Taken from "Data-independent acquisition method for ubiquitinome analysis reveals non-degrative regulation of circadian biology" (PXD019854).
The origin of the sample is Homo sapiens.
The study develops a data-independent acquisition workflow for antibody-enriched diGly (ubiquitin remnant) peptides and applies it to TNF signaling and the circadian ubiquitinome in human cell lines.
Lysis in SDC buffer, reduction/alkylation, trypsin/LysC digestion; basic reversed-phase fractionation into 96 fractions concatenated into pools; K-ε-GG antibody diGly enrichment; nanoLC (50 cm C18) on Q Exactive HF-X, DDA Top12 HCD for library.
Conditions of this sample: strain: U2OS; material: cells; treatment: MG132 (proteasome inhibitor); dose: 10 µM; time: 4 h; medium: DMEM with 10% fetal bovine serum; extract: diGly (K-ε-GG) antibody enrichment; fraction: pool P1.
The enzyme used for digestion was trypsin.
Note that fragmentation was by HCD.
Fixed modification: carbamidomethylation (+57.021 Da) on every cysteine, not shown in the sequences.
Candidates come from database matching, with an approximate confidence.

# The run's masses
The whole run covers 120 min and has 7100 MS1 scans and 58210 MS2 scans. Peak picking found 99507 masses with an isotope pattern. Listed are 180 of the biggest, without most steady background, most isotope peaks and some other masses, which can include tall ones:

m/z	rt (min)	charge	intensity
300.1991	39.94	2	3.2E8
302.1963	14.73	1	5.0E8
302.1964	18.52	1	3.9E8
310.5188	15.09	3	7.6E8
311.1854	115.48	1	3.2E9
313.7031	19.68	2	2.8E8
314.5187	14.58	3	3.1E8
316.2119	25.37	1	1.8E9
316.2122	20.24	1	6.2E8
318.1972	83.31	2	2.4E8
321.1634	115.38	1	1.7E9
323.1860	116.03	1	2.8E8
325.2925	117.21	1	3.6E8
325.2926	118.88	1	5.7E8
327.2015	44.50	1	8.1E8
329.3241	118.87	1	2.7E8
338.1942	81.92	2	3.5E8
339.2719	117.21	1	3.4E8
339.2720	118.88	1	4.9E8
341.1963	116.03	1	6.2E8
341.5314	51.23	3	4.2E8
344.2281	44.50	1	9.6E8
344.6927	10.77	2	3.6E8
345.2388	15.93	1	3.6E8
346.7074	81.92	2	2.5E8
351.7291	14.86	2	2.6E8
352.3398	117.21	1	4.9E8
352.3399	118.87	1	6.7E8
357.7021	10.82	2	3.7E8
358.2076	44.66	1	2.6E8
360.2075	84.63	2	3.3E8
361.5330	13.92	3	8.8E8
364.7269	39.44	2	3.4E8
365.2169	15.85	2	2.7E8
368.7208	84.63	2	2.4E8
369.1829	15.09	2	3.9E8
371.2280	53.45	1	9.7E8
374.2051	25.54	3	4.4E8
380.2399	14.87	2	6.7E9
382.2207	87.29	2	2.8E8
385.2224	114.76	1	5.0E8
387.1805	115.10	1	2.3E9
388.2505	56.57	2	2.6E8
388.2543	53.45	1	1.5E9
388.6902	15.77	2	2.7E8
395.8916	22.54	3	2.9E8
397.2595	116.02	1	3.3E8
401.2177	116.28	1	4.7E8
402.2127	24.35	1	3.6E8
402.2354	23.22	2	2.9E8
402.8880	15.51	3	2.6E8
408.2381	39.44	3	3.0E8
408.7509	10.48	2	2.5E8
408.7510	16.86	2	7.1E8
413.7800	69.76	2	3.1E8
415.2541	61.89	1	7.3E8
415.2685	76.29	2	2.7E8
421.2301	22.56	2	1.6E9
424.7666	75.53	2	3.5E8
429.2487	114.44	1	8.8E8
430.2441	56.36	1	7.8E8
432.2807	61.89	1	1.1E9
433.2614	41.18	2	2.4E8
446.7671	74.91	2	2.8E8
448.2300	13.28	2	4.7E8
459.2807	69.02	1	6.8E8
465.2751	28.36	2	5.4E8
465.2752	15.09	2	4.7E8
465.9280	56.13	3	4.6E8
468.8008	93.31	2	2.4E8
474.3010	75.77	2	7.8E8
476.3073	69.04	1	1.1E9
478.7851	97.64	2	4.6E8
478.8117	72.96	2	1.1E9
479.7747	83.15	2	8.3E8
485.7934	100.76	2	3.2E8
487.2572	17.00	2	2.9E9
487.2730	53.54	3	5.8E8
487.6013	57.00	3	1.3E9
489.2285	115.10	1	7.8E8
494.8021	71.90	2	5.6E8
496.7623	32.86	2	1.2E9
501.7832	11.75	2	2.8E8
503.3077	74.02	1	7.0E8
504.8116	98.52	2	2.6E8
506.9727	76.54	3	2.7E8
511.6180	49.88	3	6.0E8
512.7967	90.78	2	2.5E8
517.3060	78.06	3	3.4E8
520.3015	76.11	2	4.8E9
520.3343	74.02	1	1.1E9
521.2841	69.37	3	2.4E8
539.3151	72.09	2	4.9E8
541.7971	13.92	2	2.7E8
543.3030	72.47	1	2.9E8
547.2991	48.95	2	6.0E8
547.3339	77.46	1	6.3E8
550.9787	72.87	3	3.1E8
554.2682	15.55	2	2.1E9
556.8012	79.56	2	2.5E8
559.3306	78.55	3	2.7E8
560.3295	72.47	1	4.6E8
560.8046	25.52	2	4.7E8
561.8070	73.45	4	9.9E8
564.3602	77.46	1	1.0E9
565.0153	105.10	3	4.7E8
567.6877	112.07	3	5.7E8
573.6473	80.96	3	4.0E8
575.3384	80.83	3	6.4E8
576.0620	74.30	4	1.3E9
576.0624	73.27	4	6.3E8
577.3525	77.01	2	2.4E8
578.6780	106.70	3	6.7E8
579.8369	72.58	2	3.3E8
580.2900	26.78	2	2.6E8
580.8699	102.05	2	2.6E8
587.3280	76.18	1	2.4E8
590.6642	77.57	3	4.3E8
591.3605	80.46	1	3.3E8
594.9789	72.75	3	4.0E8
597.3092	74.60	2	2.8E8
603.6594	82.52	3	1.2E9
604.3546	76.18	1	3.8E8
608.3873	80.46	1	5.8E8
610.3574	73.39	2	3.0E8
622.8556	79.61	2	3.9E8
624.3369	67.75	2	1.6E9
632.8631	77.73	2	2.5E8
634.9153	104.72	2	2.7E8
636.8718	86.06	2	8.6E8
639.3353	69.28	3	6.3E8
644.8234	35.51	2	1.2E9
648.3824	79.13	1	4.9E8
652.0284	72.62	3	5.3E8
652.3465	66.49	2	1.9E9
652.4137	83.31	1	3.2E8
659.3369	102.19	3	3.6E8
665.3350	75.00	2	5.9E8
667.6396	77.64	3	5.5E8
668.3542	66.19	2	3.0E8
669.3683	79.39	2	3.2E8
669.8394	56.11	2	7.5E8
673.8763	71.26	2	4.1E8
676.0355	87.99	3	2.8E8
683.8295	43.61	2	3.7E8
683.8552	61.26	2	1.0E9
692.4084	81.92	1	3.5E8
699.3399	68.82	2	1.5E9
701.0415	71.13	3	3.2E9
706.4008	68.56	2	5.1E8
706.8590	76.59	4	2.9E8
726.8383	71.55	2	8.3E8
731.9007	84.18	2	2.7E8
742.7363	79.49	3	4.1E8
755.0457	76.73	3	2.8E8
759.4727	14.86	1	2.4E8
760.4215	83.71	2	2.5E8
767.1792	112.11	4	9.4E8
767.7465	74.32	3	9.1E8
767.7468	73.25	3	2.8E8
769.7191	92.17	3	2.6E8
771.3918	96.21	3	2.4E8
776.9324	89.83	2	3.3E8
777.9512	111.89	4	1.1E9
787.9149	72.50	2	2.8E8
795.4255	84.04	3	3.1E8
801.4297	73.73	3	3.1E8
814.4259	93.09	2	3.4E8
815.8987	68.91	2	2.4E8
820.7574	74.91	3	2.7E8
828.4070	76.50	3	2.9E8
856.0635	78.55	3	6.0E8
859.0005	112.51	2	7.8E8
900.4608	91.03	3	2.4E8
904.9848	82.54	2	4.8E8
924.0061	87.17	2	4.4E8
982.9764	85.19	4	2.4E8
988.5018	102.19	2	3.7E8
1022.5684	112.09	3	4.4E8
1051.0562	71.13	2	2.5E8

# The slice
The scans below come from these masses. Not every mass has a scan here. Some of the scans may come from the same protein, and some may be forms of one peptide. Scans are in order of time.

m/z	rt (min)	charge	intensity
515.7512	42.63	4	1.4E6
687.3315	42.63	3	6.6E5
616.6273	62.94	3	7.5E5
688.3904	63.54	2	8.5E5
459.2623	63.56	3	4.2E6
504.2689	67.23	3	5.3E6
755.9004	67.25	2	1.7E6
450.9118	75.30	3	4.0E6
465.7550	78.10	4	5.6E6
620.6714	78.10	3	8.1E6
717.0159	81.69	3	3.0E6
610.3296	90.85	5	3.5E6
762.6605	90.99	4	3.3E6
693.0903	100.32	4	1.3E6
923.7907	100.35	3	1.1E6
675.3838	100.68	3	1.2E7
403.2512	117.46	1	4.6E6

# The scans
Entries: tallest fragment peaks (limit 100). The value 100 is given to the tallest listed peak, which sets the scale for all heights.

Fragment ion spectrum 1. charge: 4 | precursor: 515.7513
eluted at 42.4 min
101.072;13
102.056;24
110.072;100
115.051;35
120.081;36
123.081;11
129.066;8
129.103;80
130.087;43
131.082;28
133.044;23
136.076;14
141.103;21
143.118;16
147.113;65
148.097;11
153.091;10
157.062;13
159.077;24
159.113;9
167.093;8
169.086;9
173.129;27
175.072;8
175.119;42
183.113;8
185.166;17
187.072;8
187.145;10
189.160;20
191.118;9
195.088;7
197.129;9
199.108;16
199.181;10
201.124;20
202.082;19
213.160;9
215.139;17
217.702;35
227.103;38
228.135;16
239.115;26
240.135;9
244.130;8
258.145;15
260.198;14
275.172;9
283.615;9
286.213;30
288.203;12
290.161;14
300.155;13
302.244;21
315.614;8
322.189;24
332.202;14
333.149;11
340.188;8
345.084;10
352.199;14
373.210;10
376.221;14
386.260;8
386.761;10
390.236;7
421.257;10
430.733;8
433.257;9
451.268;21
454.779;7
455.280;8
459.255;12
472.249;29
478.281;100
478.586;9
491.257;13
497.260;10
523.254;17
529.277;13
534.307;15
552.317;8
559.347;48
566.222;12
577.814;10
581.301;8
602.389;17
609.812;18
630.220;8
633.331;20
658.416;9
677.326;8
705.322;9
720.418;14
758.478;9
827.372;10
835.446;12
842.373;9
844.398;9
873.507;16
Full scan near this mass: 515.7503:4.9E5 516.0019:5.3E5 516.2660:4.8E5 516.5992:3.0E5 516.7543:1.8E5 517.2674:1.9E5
Call: M[Oxidation]TEDHVLPELNK[GG]M[Oxidation]TQK
P(correct): 0.90
Protein: Anaphase-promoting complex subunit 4 (ANAPC4, Q9UJX5)
Matched peaks:
mz,ion
101.072,imm Q
102.056,imm E
110.072,imm H
129.103,y1-H2O
130.087,y1-NH3
147.113,y1
258.145,y2-NH3
275.172,y2
315.614,b5^2
376.221,y3
459.255,y4-CH4SO
523.254,y4
566.222,b5-CH4SO
577.814,y9-CH4SO^2
609.812,y9^2
630.220,b5
842.373,b7

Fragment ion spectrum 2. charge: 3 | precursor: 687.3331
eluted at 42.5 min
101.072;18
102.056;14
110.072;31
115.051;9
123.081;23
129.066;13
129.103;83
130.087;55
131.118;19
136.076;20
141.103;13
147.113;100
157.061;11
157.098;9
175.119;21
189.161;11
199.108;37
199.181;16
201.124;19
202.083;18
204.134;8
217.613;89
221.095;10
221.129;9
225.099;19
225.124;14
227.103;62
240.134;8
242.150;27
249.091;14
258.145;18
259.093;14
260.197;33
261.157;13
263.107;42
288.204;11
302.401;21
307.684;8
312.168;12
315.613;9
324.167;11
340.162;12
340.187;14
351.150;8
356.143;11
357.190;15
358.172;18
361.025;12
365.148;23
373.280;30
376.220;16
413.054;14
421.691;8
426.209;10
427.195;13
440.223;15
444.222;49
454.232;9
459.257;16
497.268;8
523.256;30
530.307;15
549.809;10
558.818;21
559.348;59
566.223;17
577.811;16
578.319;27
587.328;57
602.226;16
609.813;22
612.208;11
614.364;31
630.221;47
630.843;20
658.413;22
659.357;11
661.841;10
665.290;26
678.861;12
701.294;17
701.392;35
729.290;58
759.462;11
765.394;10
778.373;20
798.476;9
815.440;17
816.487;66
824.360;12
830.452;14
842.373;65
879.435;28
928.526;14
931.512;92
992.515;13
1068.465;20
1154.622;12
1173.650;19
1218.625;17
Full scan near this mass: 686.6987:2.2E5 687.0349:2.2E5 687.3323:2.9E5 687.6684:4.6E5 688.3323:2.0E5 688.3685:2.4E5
Same neutral mass as scan 1, in a different charge state and at about the same time. Shared peaks include scan 1's b5, b5^2, b7, y1, y3, y4 and y9^2.
Call: M[Oxidation]TEDHVLPELNK[GG]M[Oxidation]TQK
P(correct): 0.99
Protein: Anaphase-promoting complex subunit 4 (ANAPC4, Q9UJX5)
Matched peaks:
mz,ion
101.072,imm Q
102.056,imm E
110.072,imm H
129.103,y1-H2O
130.087,y1-NH3
147.113,y1
221.095,a2
249.091,b2
258.145,y2-NH3
315.613,b5^2
340.187,internal LPE
356.143,b6-H2O^2
365.148,b6^2
376.220,y3
421.691,b7^2
440.223,y6^2
454.232,internal PELN
459.257,y4-CH4SO
523.256,y4
566.223,b5-CH4SO
577.811,y9-CH4SO^2
602.226,a5
609.813,y9^2
612.208,b5-H2O
630.221,b5
665.290,b6-CH4SO
701.294,a6
701.392,y5-CH4SO
729.290,b6
765.394,y5
778.373,b7-CH4SO
815.440,y6-CH4SO
824.360,b7-H2O
842.373,b7
879.435,y6
928.526,y7-CH4SO
992.515,y7
1068.465,b9
1154.622,y9-CH4SO
1218.625,y9

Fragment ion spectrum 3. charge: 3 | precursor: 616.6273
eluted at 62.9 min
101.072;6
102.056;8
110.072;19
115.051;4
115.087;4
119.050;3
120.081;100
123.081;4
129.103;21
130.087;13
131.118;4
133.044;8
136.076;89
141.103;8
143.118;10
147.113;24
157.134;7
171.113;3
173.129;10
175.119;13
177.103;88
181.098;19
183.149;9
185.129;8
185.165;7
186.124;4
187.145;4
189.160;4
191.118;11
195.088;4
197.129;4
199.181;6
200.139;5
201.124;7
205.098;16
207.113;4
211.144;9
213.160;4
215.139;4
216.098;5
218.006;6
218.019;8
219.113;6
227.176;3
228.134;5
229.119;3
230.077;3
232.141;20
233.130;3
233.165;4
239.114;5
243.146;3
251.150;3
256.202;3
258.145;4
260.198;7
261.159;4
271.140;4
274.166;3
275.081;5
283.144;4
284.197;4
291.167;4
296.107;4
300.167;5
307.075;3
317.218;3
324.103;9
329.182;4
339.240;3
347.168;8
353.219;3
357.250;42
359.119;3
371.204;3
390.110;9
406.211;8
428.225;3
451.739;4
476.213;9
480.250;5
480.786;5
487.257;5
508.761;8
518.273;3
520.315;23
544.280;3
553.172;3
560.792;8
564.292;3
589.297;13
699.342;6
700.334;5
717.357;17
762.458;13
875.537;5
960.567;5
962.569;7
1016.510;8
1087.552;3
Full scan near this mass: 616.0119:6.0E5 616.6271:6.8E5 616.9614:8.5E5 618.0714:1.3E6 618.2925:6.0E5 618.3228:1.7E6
Call: GFYCNDESIK[GG]YPLK
P(correct): 0.99
Protein: Phospholipid phosphatase 3 (PLPP3, O14495)
Matched peaks:
mz,ion
102.056,imm E
120.081,imm F
129.103,y1-H2O
130.087,y1-NH3
133.044,imm C(cam)
136.076,imm Y
147.113,y1
173.129,internal SI-CO
177.103,a2
183.149,internal PL-CO
201.124,internal SI
205.098,b2
211.144,internal PL
230.077,internal ND
260.198,y2
275.081,internal CN
296.107,internal YC-CO
324.103,internal YC
339.240,y3-H2O
357.250,y3
359.119,internal NDE
390.110,internal CND
406.211,internal K[GG]Y
520.315,y4
553.172,internal YCND
762.458,y5
875.537,y6
962.569,y7

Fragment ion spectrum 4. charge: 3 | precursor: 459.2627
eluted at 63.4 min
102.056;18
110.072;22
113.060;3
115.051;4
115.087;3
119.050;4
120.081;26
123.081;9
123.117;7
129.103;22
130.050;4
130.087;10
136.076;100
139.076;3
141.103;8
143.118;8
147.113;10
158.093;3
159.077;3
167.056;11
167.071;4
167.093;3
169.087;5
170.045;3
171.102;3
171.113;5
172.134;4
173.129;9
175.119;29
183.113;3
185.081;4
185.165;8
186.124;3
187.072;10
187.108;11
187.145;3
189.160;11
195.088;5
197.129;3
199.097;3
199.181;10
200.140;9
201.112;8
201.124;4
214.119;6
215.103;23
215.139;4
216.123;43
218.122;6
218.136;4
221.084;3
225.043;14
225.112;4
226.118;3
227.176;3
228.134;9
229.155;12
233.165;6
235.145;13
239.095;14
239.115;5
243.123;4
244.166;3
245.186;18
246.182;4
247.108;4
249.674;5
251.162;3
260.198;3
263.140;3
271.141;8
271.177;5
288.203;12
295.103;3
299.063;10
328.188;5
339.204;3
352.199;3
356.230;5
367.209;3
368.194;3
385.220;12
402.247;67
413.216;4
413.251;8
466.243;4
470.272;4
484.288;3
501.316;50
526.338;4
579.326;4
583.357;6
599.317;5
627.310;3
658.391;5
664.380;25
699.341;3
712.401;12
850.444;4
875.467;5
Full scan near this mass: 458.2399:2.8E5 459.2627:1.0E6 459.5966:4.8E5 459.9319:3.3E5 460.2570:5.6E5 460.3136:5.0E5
Call: LK[GG]GIGEYVNIR
P(correct): 0.99
Protein: Pre-mRNA-splicing factor ATP-dependent RNA helicase PRP16 (DHX38, Q92620)
Matched peaks:
mz,ion
102.056,imm E
136.076,imm Y
158.093,y1-NH3
175.119,y1
228.134,internal GIG
251.162,y4^2
271.177,y2-NH3
288.203,y2
339.204,b2-NH3
356.230,b2
385.220,y3-NH3
402.247,y3
413.251,b3
470.272,internal K[GG]GIG
484.288,y4-NH3
501.316,y4
526.338,b4
583.357,b5
664.380,y5
712.401,b6
850.444,y7
875.467,b7

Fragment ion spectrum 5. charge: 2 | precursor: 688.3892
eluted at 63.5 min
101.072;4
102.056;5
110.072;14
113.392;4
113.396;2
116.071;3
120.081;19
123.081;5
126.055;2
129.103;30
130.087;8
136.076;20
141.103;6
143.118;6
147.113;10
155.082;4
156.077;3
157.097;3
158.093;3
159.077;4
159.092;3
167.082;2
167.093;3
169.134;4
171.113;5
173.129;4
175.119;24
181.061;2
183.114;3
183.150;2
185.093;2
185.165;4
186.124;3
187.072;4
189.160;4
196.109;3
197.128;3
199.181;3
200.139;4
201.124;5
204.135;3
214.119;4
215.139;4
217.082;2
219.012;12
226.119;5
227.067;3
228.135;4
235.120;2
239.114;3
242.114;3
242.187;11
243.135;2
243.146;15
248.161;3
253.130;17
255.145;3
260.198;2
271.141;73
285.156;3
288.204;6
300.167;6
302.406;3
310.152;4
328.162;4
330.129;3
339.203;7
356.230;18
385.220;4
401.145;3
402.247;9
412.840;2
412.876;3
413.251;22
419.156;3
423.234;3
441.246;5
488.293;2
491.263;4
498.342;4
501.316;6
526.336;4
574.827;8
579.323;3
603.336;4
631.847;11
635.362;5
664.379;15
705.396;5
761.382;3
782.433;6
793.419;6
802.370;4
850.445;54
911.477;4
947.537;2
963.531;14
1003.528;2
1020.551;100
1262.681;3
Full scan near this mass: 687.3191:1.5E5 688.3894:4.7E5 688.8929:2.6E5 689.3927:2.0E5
The same neutral mass as scan 4, in a different charge state and at about the same time. Recurring here: that scan's b3, b4, y1, y2, y3, y4, y5 and y7.
Call: LK[GG]GIGEYVNIR
P(correct): 0.99
Protein: Pre-mRNA-splicing factor ATP-dependent RNA helicase PRP16 (DHX38, Q92620)
Matched peaks:
mz,ion
102.056,imm E
136.076,imm Y
143.118,internal GI-CO
158.093,y1-NH3
159.077,internal GE-CO
171.113,internal GI
175.119,y1
186.124,internal VN-CO
187.072,internal GE
200.139,internal NI-CO
214.119,internal VN
228.135,internal NI
288.204,y2
300.167,internal K[GG]G
339.203,b2-NH3
356.230,b2
385.220,y3-NH3
402.247,y3
413.251,b3
498.342,a4
501.316,y4
526.336,b4
631.847,y10^2
664.379,y5
793.419,y6
850.445,y7
963.531,y8
1003.528,y9-NH3
1020.551,y9
1262.681,y10

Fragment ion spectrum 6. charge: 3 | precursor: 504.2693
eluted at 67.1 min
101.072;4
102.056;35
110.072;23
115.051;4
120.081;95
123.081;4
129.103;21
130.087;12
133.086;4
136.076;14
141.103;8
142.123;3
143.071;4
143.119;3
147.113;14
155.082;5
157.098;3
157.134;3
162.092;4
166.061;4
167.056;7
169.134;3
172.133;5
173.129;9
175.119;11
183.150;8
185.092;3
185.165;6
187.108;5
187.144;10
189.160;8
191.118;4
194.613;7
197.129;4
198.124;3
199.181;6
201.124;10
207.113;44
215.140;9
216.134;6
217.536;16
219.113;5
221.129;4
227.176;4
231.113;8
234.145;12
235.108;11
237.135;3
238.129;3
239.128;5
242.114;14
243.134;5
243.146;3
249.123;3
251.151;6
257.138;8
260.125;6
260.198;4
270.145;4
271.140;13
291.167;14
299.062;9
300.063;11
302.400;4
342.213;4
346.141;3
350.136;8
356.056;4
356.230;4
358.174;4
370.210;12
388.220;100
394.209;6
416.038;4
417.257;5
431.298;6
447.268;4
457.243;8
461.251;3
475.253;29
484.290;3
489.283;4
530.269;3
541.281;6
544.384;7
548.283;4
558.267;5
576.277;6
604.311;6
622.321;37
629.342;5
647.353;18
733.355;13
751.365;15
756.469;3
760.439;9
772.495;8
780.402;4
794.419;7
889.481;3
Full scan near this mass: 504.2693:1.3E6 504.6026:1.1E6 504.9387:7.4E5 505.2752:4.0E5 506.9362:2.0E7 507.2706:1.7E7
Call: VK[GG]FASLEFSPGSK
P(correct): 0.99
Protein: ER membrane protein complex subunit 1 (EMC1, Q8N766)
Matched peaks:
mz,ion
102.056,imm E
120.081,imm F
129.103,y1-H2O
130.087,y1-NH3
147.113,y1
155.082,internal PG
157.098,internal SP-CO
173.129,internal SL-CO
185.092,internal SP
191.118,internal FA-CO
194.613,y4^2
201.124,internal SL
207.113,internal FS-CO
215.140,internal LE-CO
216.134,y2-H2O
219.113,internal FA
234.145,y2
235.108,internal FS
238.129,y5^2
242.114,internal SPG
243.134,internal LE
291.167,y3
342.213,b2
370.210,y4-H2O
388.220,y4
457.243,y5-H2O
461.251,internal K[GG]FA
475.253,y5
489.283,b3
548.283,internal K[GG]FAS
604.311,y6-H2O
622.321,y6
629.342,b5-H2O
647.353,b5
733.355,y7-H2O
751.365,y7
760.439,b6
889.481,b7

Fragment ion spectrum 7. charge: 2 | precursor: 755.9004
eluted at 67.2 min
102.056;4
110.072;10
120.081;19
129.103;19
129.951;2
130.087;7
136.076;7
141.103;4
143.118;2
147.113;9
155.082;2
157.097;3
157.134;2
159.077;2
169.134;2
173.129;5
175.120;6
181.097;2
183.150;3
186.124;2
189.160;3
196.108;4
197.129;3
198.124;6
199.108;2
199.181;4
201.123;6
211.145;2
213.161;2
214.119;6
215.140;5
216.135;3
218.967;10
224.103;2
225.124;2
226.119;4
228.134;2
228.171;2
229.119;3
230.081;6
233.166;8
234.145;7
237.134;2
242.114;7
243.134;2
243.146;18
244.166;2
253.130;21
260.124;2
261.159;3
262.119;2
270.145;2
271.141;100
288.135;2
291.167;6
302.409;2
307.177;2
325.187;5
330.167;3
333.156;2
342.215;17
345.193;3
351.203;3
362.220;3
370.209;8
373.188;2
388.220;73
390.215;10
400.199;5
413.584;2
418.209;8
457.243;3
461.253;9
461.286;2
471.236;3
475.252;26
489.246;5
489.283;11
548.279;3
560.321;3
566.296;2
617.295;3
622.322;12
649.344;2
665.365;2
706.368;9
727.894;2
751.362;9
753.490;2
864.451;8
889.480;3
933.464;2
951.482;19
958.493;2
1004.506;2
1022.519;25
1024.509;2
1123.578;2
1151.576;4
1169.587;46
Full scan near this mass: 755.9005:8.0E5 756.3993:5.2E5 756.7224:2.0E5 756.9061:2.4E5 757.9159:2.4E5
Same neutral mass as scan 6, in a different charge state and at about the same time. The peaks in common include scan 6's b7, y1, y2, y3, y4, y5, y6 and y7.
Call: VK[GG]FASLEFSPGSK
P(correct): 0.99
Protein: ER membrane protein complex subunit 1 (EMC1, Q8N766)
Matched peaks:
mz,ion
102.056,imm E
120.081,imm F
129.103,y1-H2O
130.087,y1-NH3
147.113,y1
155.082,internal PG
159.077,internal AS
173.129,internal SL-CO
201.123,internal SL
215.140,internal LE-CO
216.135,y2-H2O
224.103,internal SPG-H2O
225.124,internal LE-H2O
234.145,y2
242.114,internal SPG
243.134,internal LE
291.167,y3
325.187,b2-NH3
330.167,internal SLE
342.215,b2
362.220,internal K[GG]F-CO
370.209,y4-H2O
388.220,y4
390.215,internal K[GG]F
457.243,y5-H2O
461.253,internal K[GG]FA
461.286,a3
475.252,y5
489.283,b3
560.321,b4
622.322,y6
706.368,y12^2
751.362,y7
864.451,y8
889.480,b7
933.464,y9-H2O
951.482,y9
1004.506,y10-H2O
1022.519,y10
1123.578,b9
1151.576,y11-H2O
1169.587,y11

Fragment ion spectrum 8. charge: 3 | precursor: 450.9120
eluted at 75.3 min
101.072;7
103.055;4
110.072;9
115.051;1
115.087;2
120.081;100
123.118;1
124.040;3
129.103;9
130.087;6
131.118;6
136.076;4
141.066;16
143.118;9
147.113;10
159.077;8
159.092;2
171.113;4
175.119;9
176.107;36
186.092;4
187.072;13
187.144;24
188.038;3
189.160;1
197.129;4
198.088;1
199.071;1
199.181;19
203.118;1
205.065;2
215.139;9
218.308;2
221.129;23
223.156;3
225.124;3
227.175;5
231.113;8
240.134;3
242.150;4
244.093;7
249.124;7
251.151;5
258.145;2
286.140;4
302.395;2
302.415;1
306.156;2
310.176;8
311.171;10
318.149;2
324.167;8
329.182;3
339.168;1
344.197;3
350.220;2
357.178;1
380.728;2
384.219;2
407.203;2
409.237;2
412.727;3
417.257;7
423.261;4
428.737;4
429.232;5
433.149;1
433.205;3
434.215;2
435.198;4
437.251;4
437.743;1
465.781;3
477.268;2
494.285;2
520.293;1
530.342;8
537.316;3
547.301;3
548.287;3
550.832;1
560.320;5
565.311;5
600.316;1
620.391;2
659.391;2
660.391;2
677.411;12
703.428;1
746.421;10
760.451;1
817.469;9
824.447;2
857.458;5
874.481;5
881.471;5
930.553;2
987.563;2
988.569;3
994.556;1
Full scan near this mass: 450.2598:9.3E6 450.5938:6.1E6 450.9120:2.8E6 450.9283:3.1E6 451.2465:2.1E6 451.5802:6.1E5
Call: ADGLLGM[Oxidation]FLK[GG]R
P(correct): 0.99
Protein: ER membrane protein complex subunit 1 (EMC1, Q8N766)
Matched peaks:
mz,ion
120.081,imm F
159.077,a2
175.119,y1
187.072,b2
244.093,b3
286.140,internal DGL
318.149,internal LGM[Oxidation]
329.182,a4
339.168,b4-H2O
357.178,b4
380.728,y5-CH4SO^2
412.727,y5^2
417.257,y2
530.342,y3
660.391,y4-NH3
677.411,y4
760.451,y5-CH4SO
817.469,y6-CH4SO
824.447,y5
881.471,y6
930.553,y7-CH4SO
994.556,y7
Likely interfering peptide: FTLLQSVHIYK, charge 3, m/z 450.26; its peaks: y1 147.113, b2 249.124, y2 310.176, y3 423.261, y4 560.320, y5 659.391, y6 746.421, y7 874.481, y8 987.563

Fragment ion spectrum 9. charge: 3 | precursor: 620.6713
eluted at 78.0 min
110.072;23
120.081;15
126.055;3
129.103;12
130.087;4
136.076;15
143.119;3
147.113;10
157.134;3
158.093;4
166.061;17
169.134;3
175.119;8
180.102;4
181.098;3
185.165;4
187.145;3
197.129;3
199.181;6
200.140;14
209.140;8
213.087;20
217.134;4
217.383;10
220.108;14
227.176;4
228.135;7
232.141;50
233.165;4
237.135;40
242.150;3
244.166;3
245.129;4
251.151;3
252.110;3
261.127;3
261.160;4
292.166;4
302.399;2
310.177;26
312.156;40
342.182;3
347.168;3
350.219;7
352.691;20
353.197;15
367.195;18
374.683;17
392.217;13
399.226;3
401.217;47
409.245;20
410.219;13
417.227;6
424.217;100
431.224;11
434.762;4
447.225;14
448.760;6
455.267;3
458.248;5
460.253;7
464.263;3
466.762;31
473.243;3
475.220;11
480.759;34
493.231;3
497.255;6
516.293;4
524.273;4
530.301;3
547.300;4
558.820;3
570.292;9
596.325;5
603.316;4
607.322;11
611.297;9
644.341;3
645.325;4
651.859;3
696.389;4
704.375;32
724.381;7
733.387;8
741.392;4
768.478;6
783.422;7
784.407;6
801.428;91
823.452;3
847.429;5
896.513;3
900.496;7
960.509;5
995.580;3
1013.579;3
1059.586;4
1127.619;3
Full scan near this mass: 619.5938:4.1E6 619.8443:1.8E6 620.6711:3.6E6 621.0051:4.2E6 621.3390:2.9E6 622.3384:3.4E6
Call: VHLM[Oxidation]VHNLVPPFLDGR
P(correct): 0.99
Protein: Pre-mRNA-splicing factor ATP-dependent RNA helicase PRP16 (DHX38, Q92620)
Matched peaks:
mz,ion
110.072,imm H
120.081,imm F
158.093,y1-NH3
169.134,internal VP-CO
175.119,y1
197.129,internal VP
200.140,internal NL-CO
209.140,a2
217.134,internal PF-CO
228.135,internal NL
232.141,y2
233.165,internal FL-CO
237.135,b2
245.129,internal PF
251.151,internal HL
252.110,internal HN
261.127,internal LM[Oxidation]
261.160,internal FL
342.182,internal PPF
347.168,y3
350.219,b3
352.691,y6^2
367.195,b6^2
401.217,y7^2
424.217,b7^2
455.267,internal PPFL
460.253,y4
464.263,internal VHNL
473.243,internal PFLD
480.759,b8^2
497.255,b4
570.292,internal PPFLD
596.325,b5
607.322,y5
704.375,y6
733.387,b6
783.422,y7-H2O
784.407,y7-NH3
801.428,y7
847.429,b7
896.513,b8-CH4SO
900.496,y8
960.509,b8
995.580,b9-CH4SO
1013.579,y9
1059.586,b9
1127.619,y10

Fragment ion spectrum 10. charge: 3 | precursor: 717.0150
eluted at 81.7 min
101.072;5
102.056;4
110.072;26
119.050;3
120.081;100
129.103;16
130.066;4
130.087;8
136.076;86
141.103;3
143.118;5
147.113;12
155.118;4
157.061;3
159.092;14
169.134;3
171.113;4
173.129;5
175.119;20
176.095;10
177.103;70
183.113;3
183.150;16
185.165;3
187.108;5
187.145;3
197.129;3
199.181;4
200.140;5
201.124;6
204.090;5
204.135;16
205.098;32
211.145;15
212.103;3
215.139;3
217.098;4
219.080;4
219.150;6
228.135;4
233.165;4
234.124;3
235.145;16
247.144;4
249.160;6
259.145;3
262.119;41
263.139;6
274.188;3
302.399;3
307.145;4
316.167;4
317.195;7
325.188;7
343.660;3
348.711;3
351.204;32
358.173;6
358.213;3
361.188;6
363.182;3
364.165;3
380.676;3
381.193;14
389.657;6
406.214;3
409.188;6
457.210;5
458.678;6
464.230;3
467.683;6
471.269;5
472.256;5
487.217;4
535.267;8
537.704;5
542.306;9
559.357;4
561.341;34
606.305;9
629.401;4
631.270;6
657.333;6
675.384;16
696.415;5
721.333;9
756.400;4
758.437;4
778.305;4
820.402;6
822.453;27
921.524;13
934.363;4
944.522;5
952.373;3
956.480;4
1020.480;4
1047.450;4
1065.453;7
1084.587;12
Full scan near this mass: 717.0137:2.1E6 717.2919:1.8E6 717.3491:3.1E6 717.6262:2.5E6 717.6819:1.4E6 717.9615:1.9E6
Call: DK[GG]ESGM[Oxidation]SSLYVFNPIFGK
P(correct): 0.99
Protein: ER membrane protein complex subunit 1 (EMC1, Q8N766)
Matched peaks:
mz,ion
102.056,imm E
120.081,imm F
129.103,y1-H2O
130.087,y1-NH3
136.076,imm Y
147.113,y1
173.129,internal SL-CO
177.103,internal FG-CO
183.113,internal SL-H2O
183.150,internal PI-CO
187.108,y2-NH3
201.124,internal SL
204.135,y2
205.098,internal FG
211.145,internal PI
212.103,internal NP
219.150,internal VF-CO
234.124,internal FN-CO
235.145,internal YV-CO
247.144,internal VF
262.119,internal FN
263.139,internal YV
325.188,internal NPI
351.204,y3
358.173,b2
358.213,internal PIF
361.188,internal VFN
389.657,b6^2
467.683,b8-H2O^2
472.256,internal FNPI
487.217,b3
561.341,y5
631.270,b5
675.384,y6
778.305,b6
822.453,y7
921.524,y8
934.363,b8-H2O
952.373,b8
1047.450,b9-H2O
1065.453,b9
1084.587,y9

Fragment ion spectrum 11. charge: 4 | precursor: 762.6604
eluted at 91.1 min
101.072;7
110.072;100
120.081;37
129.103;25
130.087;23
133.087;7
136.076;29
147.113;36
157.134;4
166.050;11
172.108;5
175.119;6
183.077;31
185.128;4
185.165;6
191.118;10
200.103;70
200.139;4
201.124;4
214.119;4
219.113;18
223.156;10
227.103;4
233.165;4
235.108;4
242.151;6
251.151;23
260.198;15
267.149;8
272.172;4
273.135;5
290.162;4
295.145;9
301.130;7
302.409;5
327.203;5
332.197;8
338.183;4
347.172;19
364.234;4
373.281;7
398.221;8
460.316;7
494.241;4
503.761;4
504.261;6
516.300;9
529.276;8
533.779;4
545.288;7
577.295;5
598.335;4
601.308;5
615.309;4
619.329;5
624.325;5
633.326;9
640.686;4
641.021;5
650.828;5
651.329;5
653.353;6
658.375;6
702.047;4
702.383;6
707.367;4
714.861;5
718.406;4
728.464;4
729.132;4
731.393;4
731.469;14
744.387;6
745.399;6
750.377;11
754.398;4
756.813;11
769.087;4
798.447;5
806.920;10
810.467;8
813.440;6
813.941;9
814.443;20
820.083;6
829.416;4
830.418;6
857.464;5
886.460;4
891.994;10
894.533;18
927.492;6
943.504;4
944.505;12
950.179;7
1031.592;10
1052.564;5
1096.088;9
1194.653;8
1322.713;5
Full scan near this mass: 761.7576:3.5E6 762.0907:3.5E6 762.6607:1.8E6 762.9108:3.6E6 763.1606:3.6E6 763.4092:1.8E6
Call: AQFFLHLSPSHYALLQYHYGTLSLLK
P(correct): 0.99
Protein: ER membrane protein complex subunit 1 (EMC1, Q8N766)
Matched peaks:
mz,ion
101.072,imm Q
110.072,imm H
120.081,imm F
129.103,y1-H2O
130.087,y1-NH3
136.076,imm Y
147.113,y1
157.134,internal AL-CO
172.108,a2
183.077,b2-NH3
185.128,internal AL
200.103,b2
201.124,internal LS
223.156,internal LH-CO
235.108,internal YA
242.151,internal LQ
251.151,internal LH
260.198,y2
267.149,internal FF-CO
273.135,internal HY-CO
295.145,internal FF
301.130,internal HY
338.183,internal HLS
347.172,b3
364.234,internal LHL
373.281,y3
398.221,internal FLH
460.316,y4
494.241,b4
516.300,y9^2
545.288,internal FFLH
624.325,b11-H2O^2
633.326,b11^2
640.686,y16^3
641.021,y16^3 13C
653.353,y11-NH3^2
702.047,y18^3
702.383,y18^3 13C
714.861,b12^2
718.406,y12^2
731.469,y7
744.387,b6
750.377,b13^2
806.920,b14^2
810.467,y14^2
814.443,y21^3
857.464,b7
891.994,y15^2
894.533,y8
927.492,b16^2
944.505,b8
950.179,y24^3
1031.592,y9
1052.564,y18^2
1096.088,y19^2
1194.653,y10
1322.713,y11

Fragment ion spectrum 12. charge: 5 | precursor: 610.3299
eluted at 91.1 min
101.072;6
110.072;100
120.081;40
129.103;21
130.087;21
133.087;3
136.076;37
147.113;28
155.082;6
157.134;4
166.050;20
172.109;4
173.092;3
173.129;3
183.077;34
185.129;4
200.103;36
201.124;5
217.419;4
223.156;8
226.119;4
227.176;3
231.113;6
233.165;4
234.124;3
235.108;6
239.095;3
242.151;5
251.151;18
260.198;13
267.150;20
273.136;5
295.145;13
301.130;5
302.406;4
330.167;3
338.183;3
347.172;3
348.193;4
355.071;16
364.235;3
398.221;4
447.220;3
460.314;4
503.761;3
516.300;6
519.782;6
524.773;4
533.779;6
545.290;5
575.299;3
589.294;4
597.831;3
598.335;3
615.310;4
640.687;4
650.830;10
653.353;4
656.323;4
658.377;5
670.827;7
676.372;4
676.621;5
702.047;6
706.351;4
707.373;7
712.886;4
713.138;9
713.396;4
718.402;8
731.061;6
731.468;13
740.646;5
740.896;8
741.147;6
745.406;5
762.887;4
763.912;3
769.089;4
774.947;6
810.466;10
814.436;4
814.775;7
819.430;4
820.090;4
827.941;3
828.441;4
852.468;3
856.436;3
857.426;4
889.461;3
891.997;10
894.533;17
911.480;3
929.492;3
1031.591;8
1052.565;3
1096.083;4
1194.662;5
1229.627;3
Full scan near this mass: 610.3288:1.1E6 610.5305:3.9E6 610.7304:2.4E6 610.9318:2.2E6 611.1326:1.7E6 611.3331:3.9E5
The same neutral mass as scan 11, at another charge and at about the same time. The peaks in common include that scan's y12^2, y14^2, y15^2, y16^3, y18^2, y18^3, y19^2 and y21^3.
Call: AQFFLHLSPSHYALLQYHYGTLSLLK
P(correct): 0.99
Protein: ER membrane protein complex subunit 1 (EMC1, Q8N766)
Matched peaks:
mz,ion
101.072,imm Q
110.072,imm H
120.081,imm F
129.103,y1-H2O
130.087,y1-NH3
136.076,imm Y
147.113,y1
157.134,internal AL-CO
172.109,a2
173.129,internal LS-CO
183.077,b2-NH3
185.129,internal AL
200.103,b2
201.124,internal LS
223.156,internal LH-CO
227.176,internal LL
235.108,internal YA
242.151,internal LQ
251.151,internal LH
260.198,y2
267.150,internal FF-CO
273.136,internal HY-CO
295.145,internal FF
301.130,internal HY
338.183,internal HLS
347.172,b3
348.193,internal YAL
364.235,internal LHL
398.221,internal FLH
460.314,y4
516.300,y9^2
545.290,internal FFLH
597.831,y10^2
598.335,y10^2 13C
640.687,y16^3
653.353,y11-NH3^2
702.047,y18^3
706.351,b12-NH3^2
718.402,y12^2
731.061,y19^3
731.468,y7
774.947,y13^2
810.466,y14^2
814.436,y21^3
814.775,y21^3 13C
891.997,y15^2
894.533,y8
1031.591,y9
1052.565,y18^2
1096.083,y19^2
1194.662,y10

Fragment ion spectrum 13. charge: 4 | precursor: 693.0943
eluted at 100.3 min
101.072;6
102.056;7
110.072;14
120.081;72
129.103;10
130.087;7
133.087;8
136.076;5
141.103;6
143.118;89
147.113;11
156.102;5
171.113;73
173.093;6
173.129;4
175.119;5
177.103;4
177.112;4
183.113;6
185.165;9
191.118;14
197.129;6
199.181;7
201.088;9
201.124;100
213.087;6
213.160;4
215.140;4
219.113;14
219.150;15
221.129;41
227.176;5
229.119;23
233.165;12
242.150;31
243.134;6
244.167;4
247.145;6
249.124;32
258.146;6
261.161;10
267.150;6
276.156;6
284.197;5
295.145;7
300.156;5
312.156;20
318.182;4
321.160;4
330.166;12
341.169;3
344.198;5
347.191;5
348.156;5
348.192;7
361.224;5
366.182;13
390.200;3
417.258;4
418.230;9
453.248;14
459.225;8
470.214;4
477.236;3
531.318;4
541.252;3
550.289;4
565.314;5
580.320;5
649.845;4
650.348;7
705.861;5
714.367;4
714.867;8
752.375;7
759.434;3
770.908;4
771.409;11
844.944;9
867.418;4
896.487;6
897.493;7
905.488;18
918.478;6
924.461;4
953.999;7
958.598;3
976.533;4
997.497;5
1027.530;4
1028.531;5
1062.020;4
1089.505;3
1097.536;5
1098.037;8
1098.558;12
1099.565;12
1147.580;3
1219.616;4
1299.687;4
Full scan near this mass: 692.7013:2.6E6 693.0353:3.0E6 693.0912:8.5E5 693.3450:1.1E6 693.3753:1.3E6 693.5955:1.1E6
Call: DITFVAEFLTEHFNEAPDLYNRK
P(correct): 0.99
Protein: Anaphase-promoting complex subunit 4 (ANAPC4, Q9UJX5)
Matched peaks:
mz,ion
102.056,imm E
110.072,imm H
120.081,imm F
129.103,y1-H2O
130.087,y1-NH3
136.076,imm Y
147.113,y1
201.124,a2
229.119,b2
300.156,internal VAE
312.156,b3-H2O
318.182,internal FVA
330.166,b3
348.156,internal AEF
348.192,internal TFV
417.258,y3
453.248,y7^2
459.225,b4-H2O
477.236,b4
580.320,y4
752.375,y12^2
867.418,y14^2
905.488,y7
976.533,y8
997.497,y16^2
1062.020,y17^2
1097.536,y18^2
1098.037,y18^2 13C
1219.616,y10
Likely interfering peptide: AVAFFLESIAMHDIIAAEK, charge 3, m/z 692.70; its peaks: b2 171.113, b3 242.150, y2 276.156, y3 347.191, y4 418.230, y5 531.318, y8 896.487, y9 1027.530, y10 1098.558

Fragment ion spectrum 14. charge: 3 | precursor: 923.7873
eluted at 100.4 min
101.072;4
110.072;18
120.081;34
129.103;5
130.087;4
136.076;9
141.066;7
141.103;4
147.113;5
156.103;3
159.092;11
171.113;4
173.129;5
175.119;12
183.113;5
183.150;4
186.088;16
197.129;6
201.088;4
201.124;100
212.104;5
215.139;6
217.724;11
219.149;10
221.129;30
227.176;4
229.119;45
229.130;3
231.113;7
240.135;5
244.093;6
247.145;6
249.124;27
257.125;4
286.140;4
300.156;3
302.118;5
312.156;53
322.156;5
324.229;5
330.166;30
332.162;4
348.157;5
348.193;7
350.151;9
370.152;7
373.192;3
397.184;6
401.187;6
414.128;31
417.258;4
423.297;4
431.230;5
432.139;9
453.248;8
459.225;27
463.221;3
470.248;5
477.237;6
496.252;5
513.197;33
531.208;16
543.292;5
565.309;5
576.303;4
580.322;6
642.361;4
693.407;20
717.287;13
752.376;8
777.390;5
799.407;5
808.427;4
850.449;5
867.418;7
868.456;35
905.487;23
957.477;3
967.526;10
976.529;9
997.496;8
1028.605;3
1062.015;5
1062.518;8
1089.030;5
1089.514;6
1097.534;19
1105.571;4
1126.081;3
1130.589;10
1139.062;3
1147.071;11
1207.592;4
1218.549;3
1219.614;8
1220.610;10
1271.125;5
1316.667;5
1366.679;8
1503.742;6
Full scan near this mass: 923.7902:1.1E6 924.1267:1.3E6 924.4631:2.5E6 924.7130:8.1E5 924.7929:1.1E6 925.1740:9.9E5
Same neutral mass as scan 13, at another charge and at about the same time. The peaks in common include scan 13's y7^2, y8, y10, y12^2, y14^2, y16^2, y17^2 and y18^2.
Call: DITFVAEFLTEHFNEAPDLYNRK
P(correct): 0.99
Protein: Anaphase-promoting complex subunit 4 (ANAPC4, Q9UJX5)
Matched peaks:
mz,ion
110.072,imm H
120.081,imm F
129.103,y1-H2O
130.087,y1-NH3
136.076,imm Y
147.113,y1
171.113,internal VA
197.129,internal IT-H2O
201.088,internal AE
201.124,a2
215.139,internal IT
219.149,internal FV-CO
221.129,internal TF-CO
229.119,b2
231.113,internal TF-H2O
244.093,internal NE
247.145,internal FV
249.124,internal TF
300.156,internal VAE
312.156,b3-H2O
330.166,b3
348.157,internal AEF
348.193,internal TFV
417.258,y3
453.248,y7^2
459.225,b4-H2O
477.237,b4
576.303,b5
580.322,y4
693.407,y5
752.376,y12^2
808.427,y6
867.418,y14^2
905.487,y7
976.529,y8
997.496,y16^2
1062.015,y17^2
1062.518,y17^2 13C
1089.030,y18-NH3^2
1097.534,y18^2
1105.571,y9
1147.071,y19^2
1219.614,y10
1220.610,y20^2
1271.125,y21^2
1366.679,y11
1503.742,y12

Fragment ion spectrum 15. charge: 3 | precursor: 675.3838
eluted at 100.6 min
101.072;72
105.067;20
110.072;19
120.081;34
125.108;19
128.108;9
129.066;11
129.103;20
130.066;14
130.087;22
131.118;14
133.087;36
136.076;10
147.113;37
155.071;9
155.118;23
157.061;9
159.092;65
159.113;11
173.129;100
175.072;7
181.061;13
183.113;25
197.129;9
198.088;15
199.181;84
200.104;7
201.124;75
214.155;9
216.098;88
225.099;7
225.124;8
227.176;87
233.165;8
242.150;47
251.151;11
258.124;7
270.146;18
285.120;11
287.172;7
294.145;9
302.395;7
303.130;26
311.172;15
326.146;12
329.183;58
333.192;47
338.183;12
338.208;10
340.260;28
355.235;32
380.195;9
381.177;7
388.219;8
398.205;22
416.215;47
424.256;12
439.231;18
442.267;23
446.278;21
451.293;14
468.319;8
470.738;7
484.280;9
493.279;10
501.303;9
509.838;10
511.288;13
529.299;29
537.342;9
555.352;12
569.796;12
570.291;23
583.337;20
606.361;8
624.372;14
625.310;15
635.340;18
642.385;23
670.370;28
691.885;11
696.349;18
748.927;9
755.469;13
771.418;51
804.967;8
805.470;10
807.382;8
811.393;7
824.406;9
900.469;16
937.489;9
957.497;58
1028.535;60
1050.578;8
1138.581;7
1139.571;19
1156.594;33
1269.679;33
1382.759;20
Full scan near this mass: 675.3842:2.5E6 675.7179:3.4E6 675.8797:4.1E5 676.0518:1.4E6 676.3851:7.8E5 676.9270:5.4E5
Call: LSSQLILLQAWTSHLWK
P(correct): 0.99
Protein: ER membrane protein complex subunit 1 (EMC1, Q8N766)
Matched peaks:
mz,ion
101.072,imm Q
110.072,imm H
129.103,y1-H2O
130.087,y1-NH3
147.113,y1
157.061,internal SS-H2O
159.092,imm W
173.129,a2
175.072,internal SS
183.113,b2-H2O
198.088,internal SQ-H2O
199.181,internal LI-CO
200.104,internal QA
201.124,b2
214.155,internal QL-CO
216.098,internal SQ
225.099,internal SH
227.176,internal LI
242.150,internal QL
251.151,internal HL
258.124,internal AW
270.146,b3-H2O
285.120,internal SSQ-H2O
303.130,internal SSQ
311.172,internal SQL-H2O
326.146,internal TSH
329.183,internal SQL
333.192,y2
338.183,internal SHL
340.260,internal LIL
355.235,internal QLI
388.219,a4
398.205,b4-H2O
416.215,b4
439.231,internal TSHL
442.267,internal SQLI
446.278,y3
468.319,internal QLIL
470.738,y7-NH3^2
501.303,a5
511.288,b5-H2O
529.299,b5
569.796,y9-H2O^2
570.291,y9-NH3^2
583.337,y4
624.372,b6-H2O
635.340,y10^2
642.385,b6
670.370,y5
691.885,y11^2
755.469,b7
771.418,y6
804.967,y13^2
805.470,y13^2 13C
957.497,y7
1028.535,y8
1138.581,y9-H2O
1139.571,y9-NH3
1156.594,y9
1269.679,y10
1382.759,y11

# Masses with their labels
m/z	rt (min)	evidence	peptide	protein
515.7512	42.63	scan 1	M[Oxidation]TEDHVLPELNK[GG]M[Oxidation]TQK	ANAPC4
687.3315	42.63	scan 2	M[Oxidation]TEDHVLPELNK[GG]M[Oxidation]TQK	ANAPC4
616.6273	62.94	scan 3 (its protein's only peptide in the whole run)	GFYCNDESIK[GG]YPLK	PLPP3 (rests on one peptide)
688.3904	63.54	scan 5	LK[GG]GIGEYVNIR	DHX38
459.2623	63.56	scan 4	LK[GG]GIGEYVNIR	DHX38
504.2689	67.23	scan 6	VK[GG]FASLEFSPGSK	EMC1
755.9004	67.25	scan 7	VK[GG]FASLEFSPGSK	EMC1
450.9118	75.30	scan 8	ADGLLGM[Oxidation]FLK[GG]R	EMC1
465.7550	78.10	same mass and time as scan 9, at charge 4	VHLM[Oxidation]VHNLVPPFLDGR	DHX38
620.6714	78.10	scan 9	VHLM[Oxidation]VHNLVPPFLDGR	DHX38
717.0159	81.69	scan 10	DK[GG]ESGM[Oxidation]SSLYVFNPIFGK	EMC1
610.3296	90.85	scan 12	AQFFLHLSPSHYALLQYHYGTLSLLK	EMC1
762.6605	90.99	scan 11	AQFFLHLSPSHYALLQYHYGTLSLLK	EMC1
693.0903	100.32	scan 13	DITFVAEFLTEHFNEAPDLYNRK	ANAPC4
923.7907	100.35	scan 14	DITFVAEFLTEHFNEAPDLYNRK	ANAPC4
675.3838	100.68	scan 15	LSSQLILLQAWTSHLWK	EMC1
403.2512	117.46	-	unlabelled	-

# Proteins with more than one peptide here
- Scans 1, 2, 13 and 14: 2 peptides of Anaphase-promoting complex subunit 4 (ANAPC4, Q9UJX5). These scans cover residues 428-466 of its 808 residues.
- Scans 4, 5 and 9: 2 peptides of Pre-mRNA-splicing factor ATP-dependent RNA helicase PRP16 (DHX38, Q92620). These scans cover residues 405-420 and 1084-1094 of its 1227 residues.
- Scans 6, 7, 8, 10, 11, 12 and 15: 5 peptides of ER membrane protein complex subunit 1 (EMC1, Q8N766). These scans cover residues 40-52, 289-314, 477-504 and 593-610 of its 993 residues.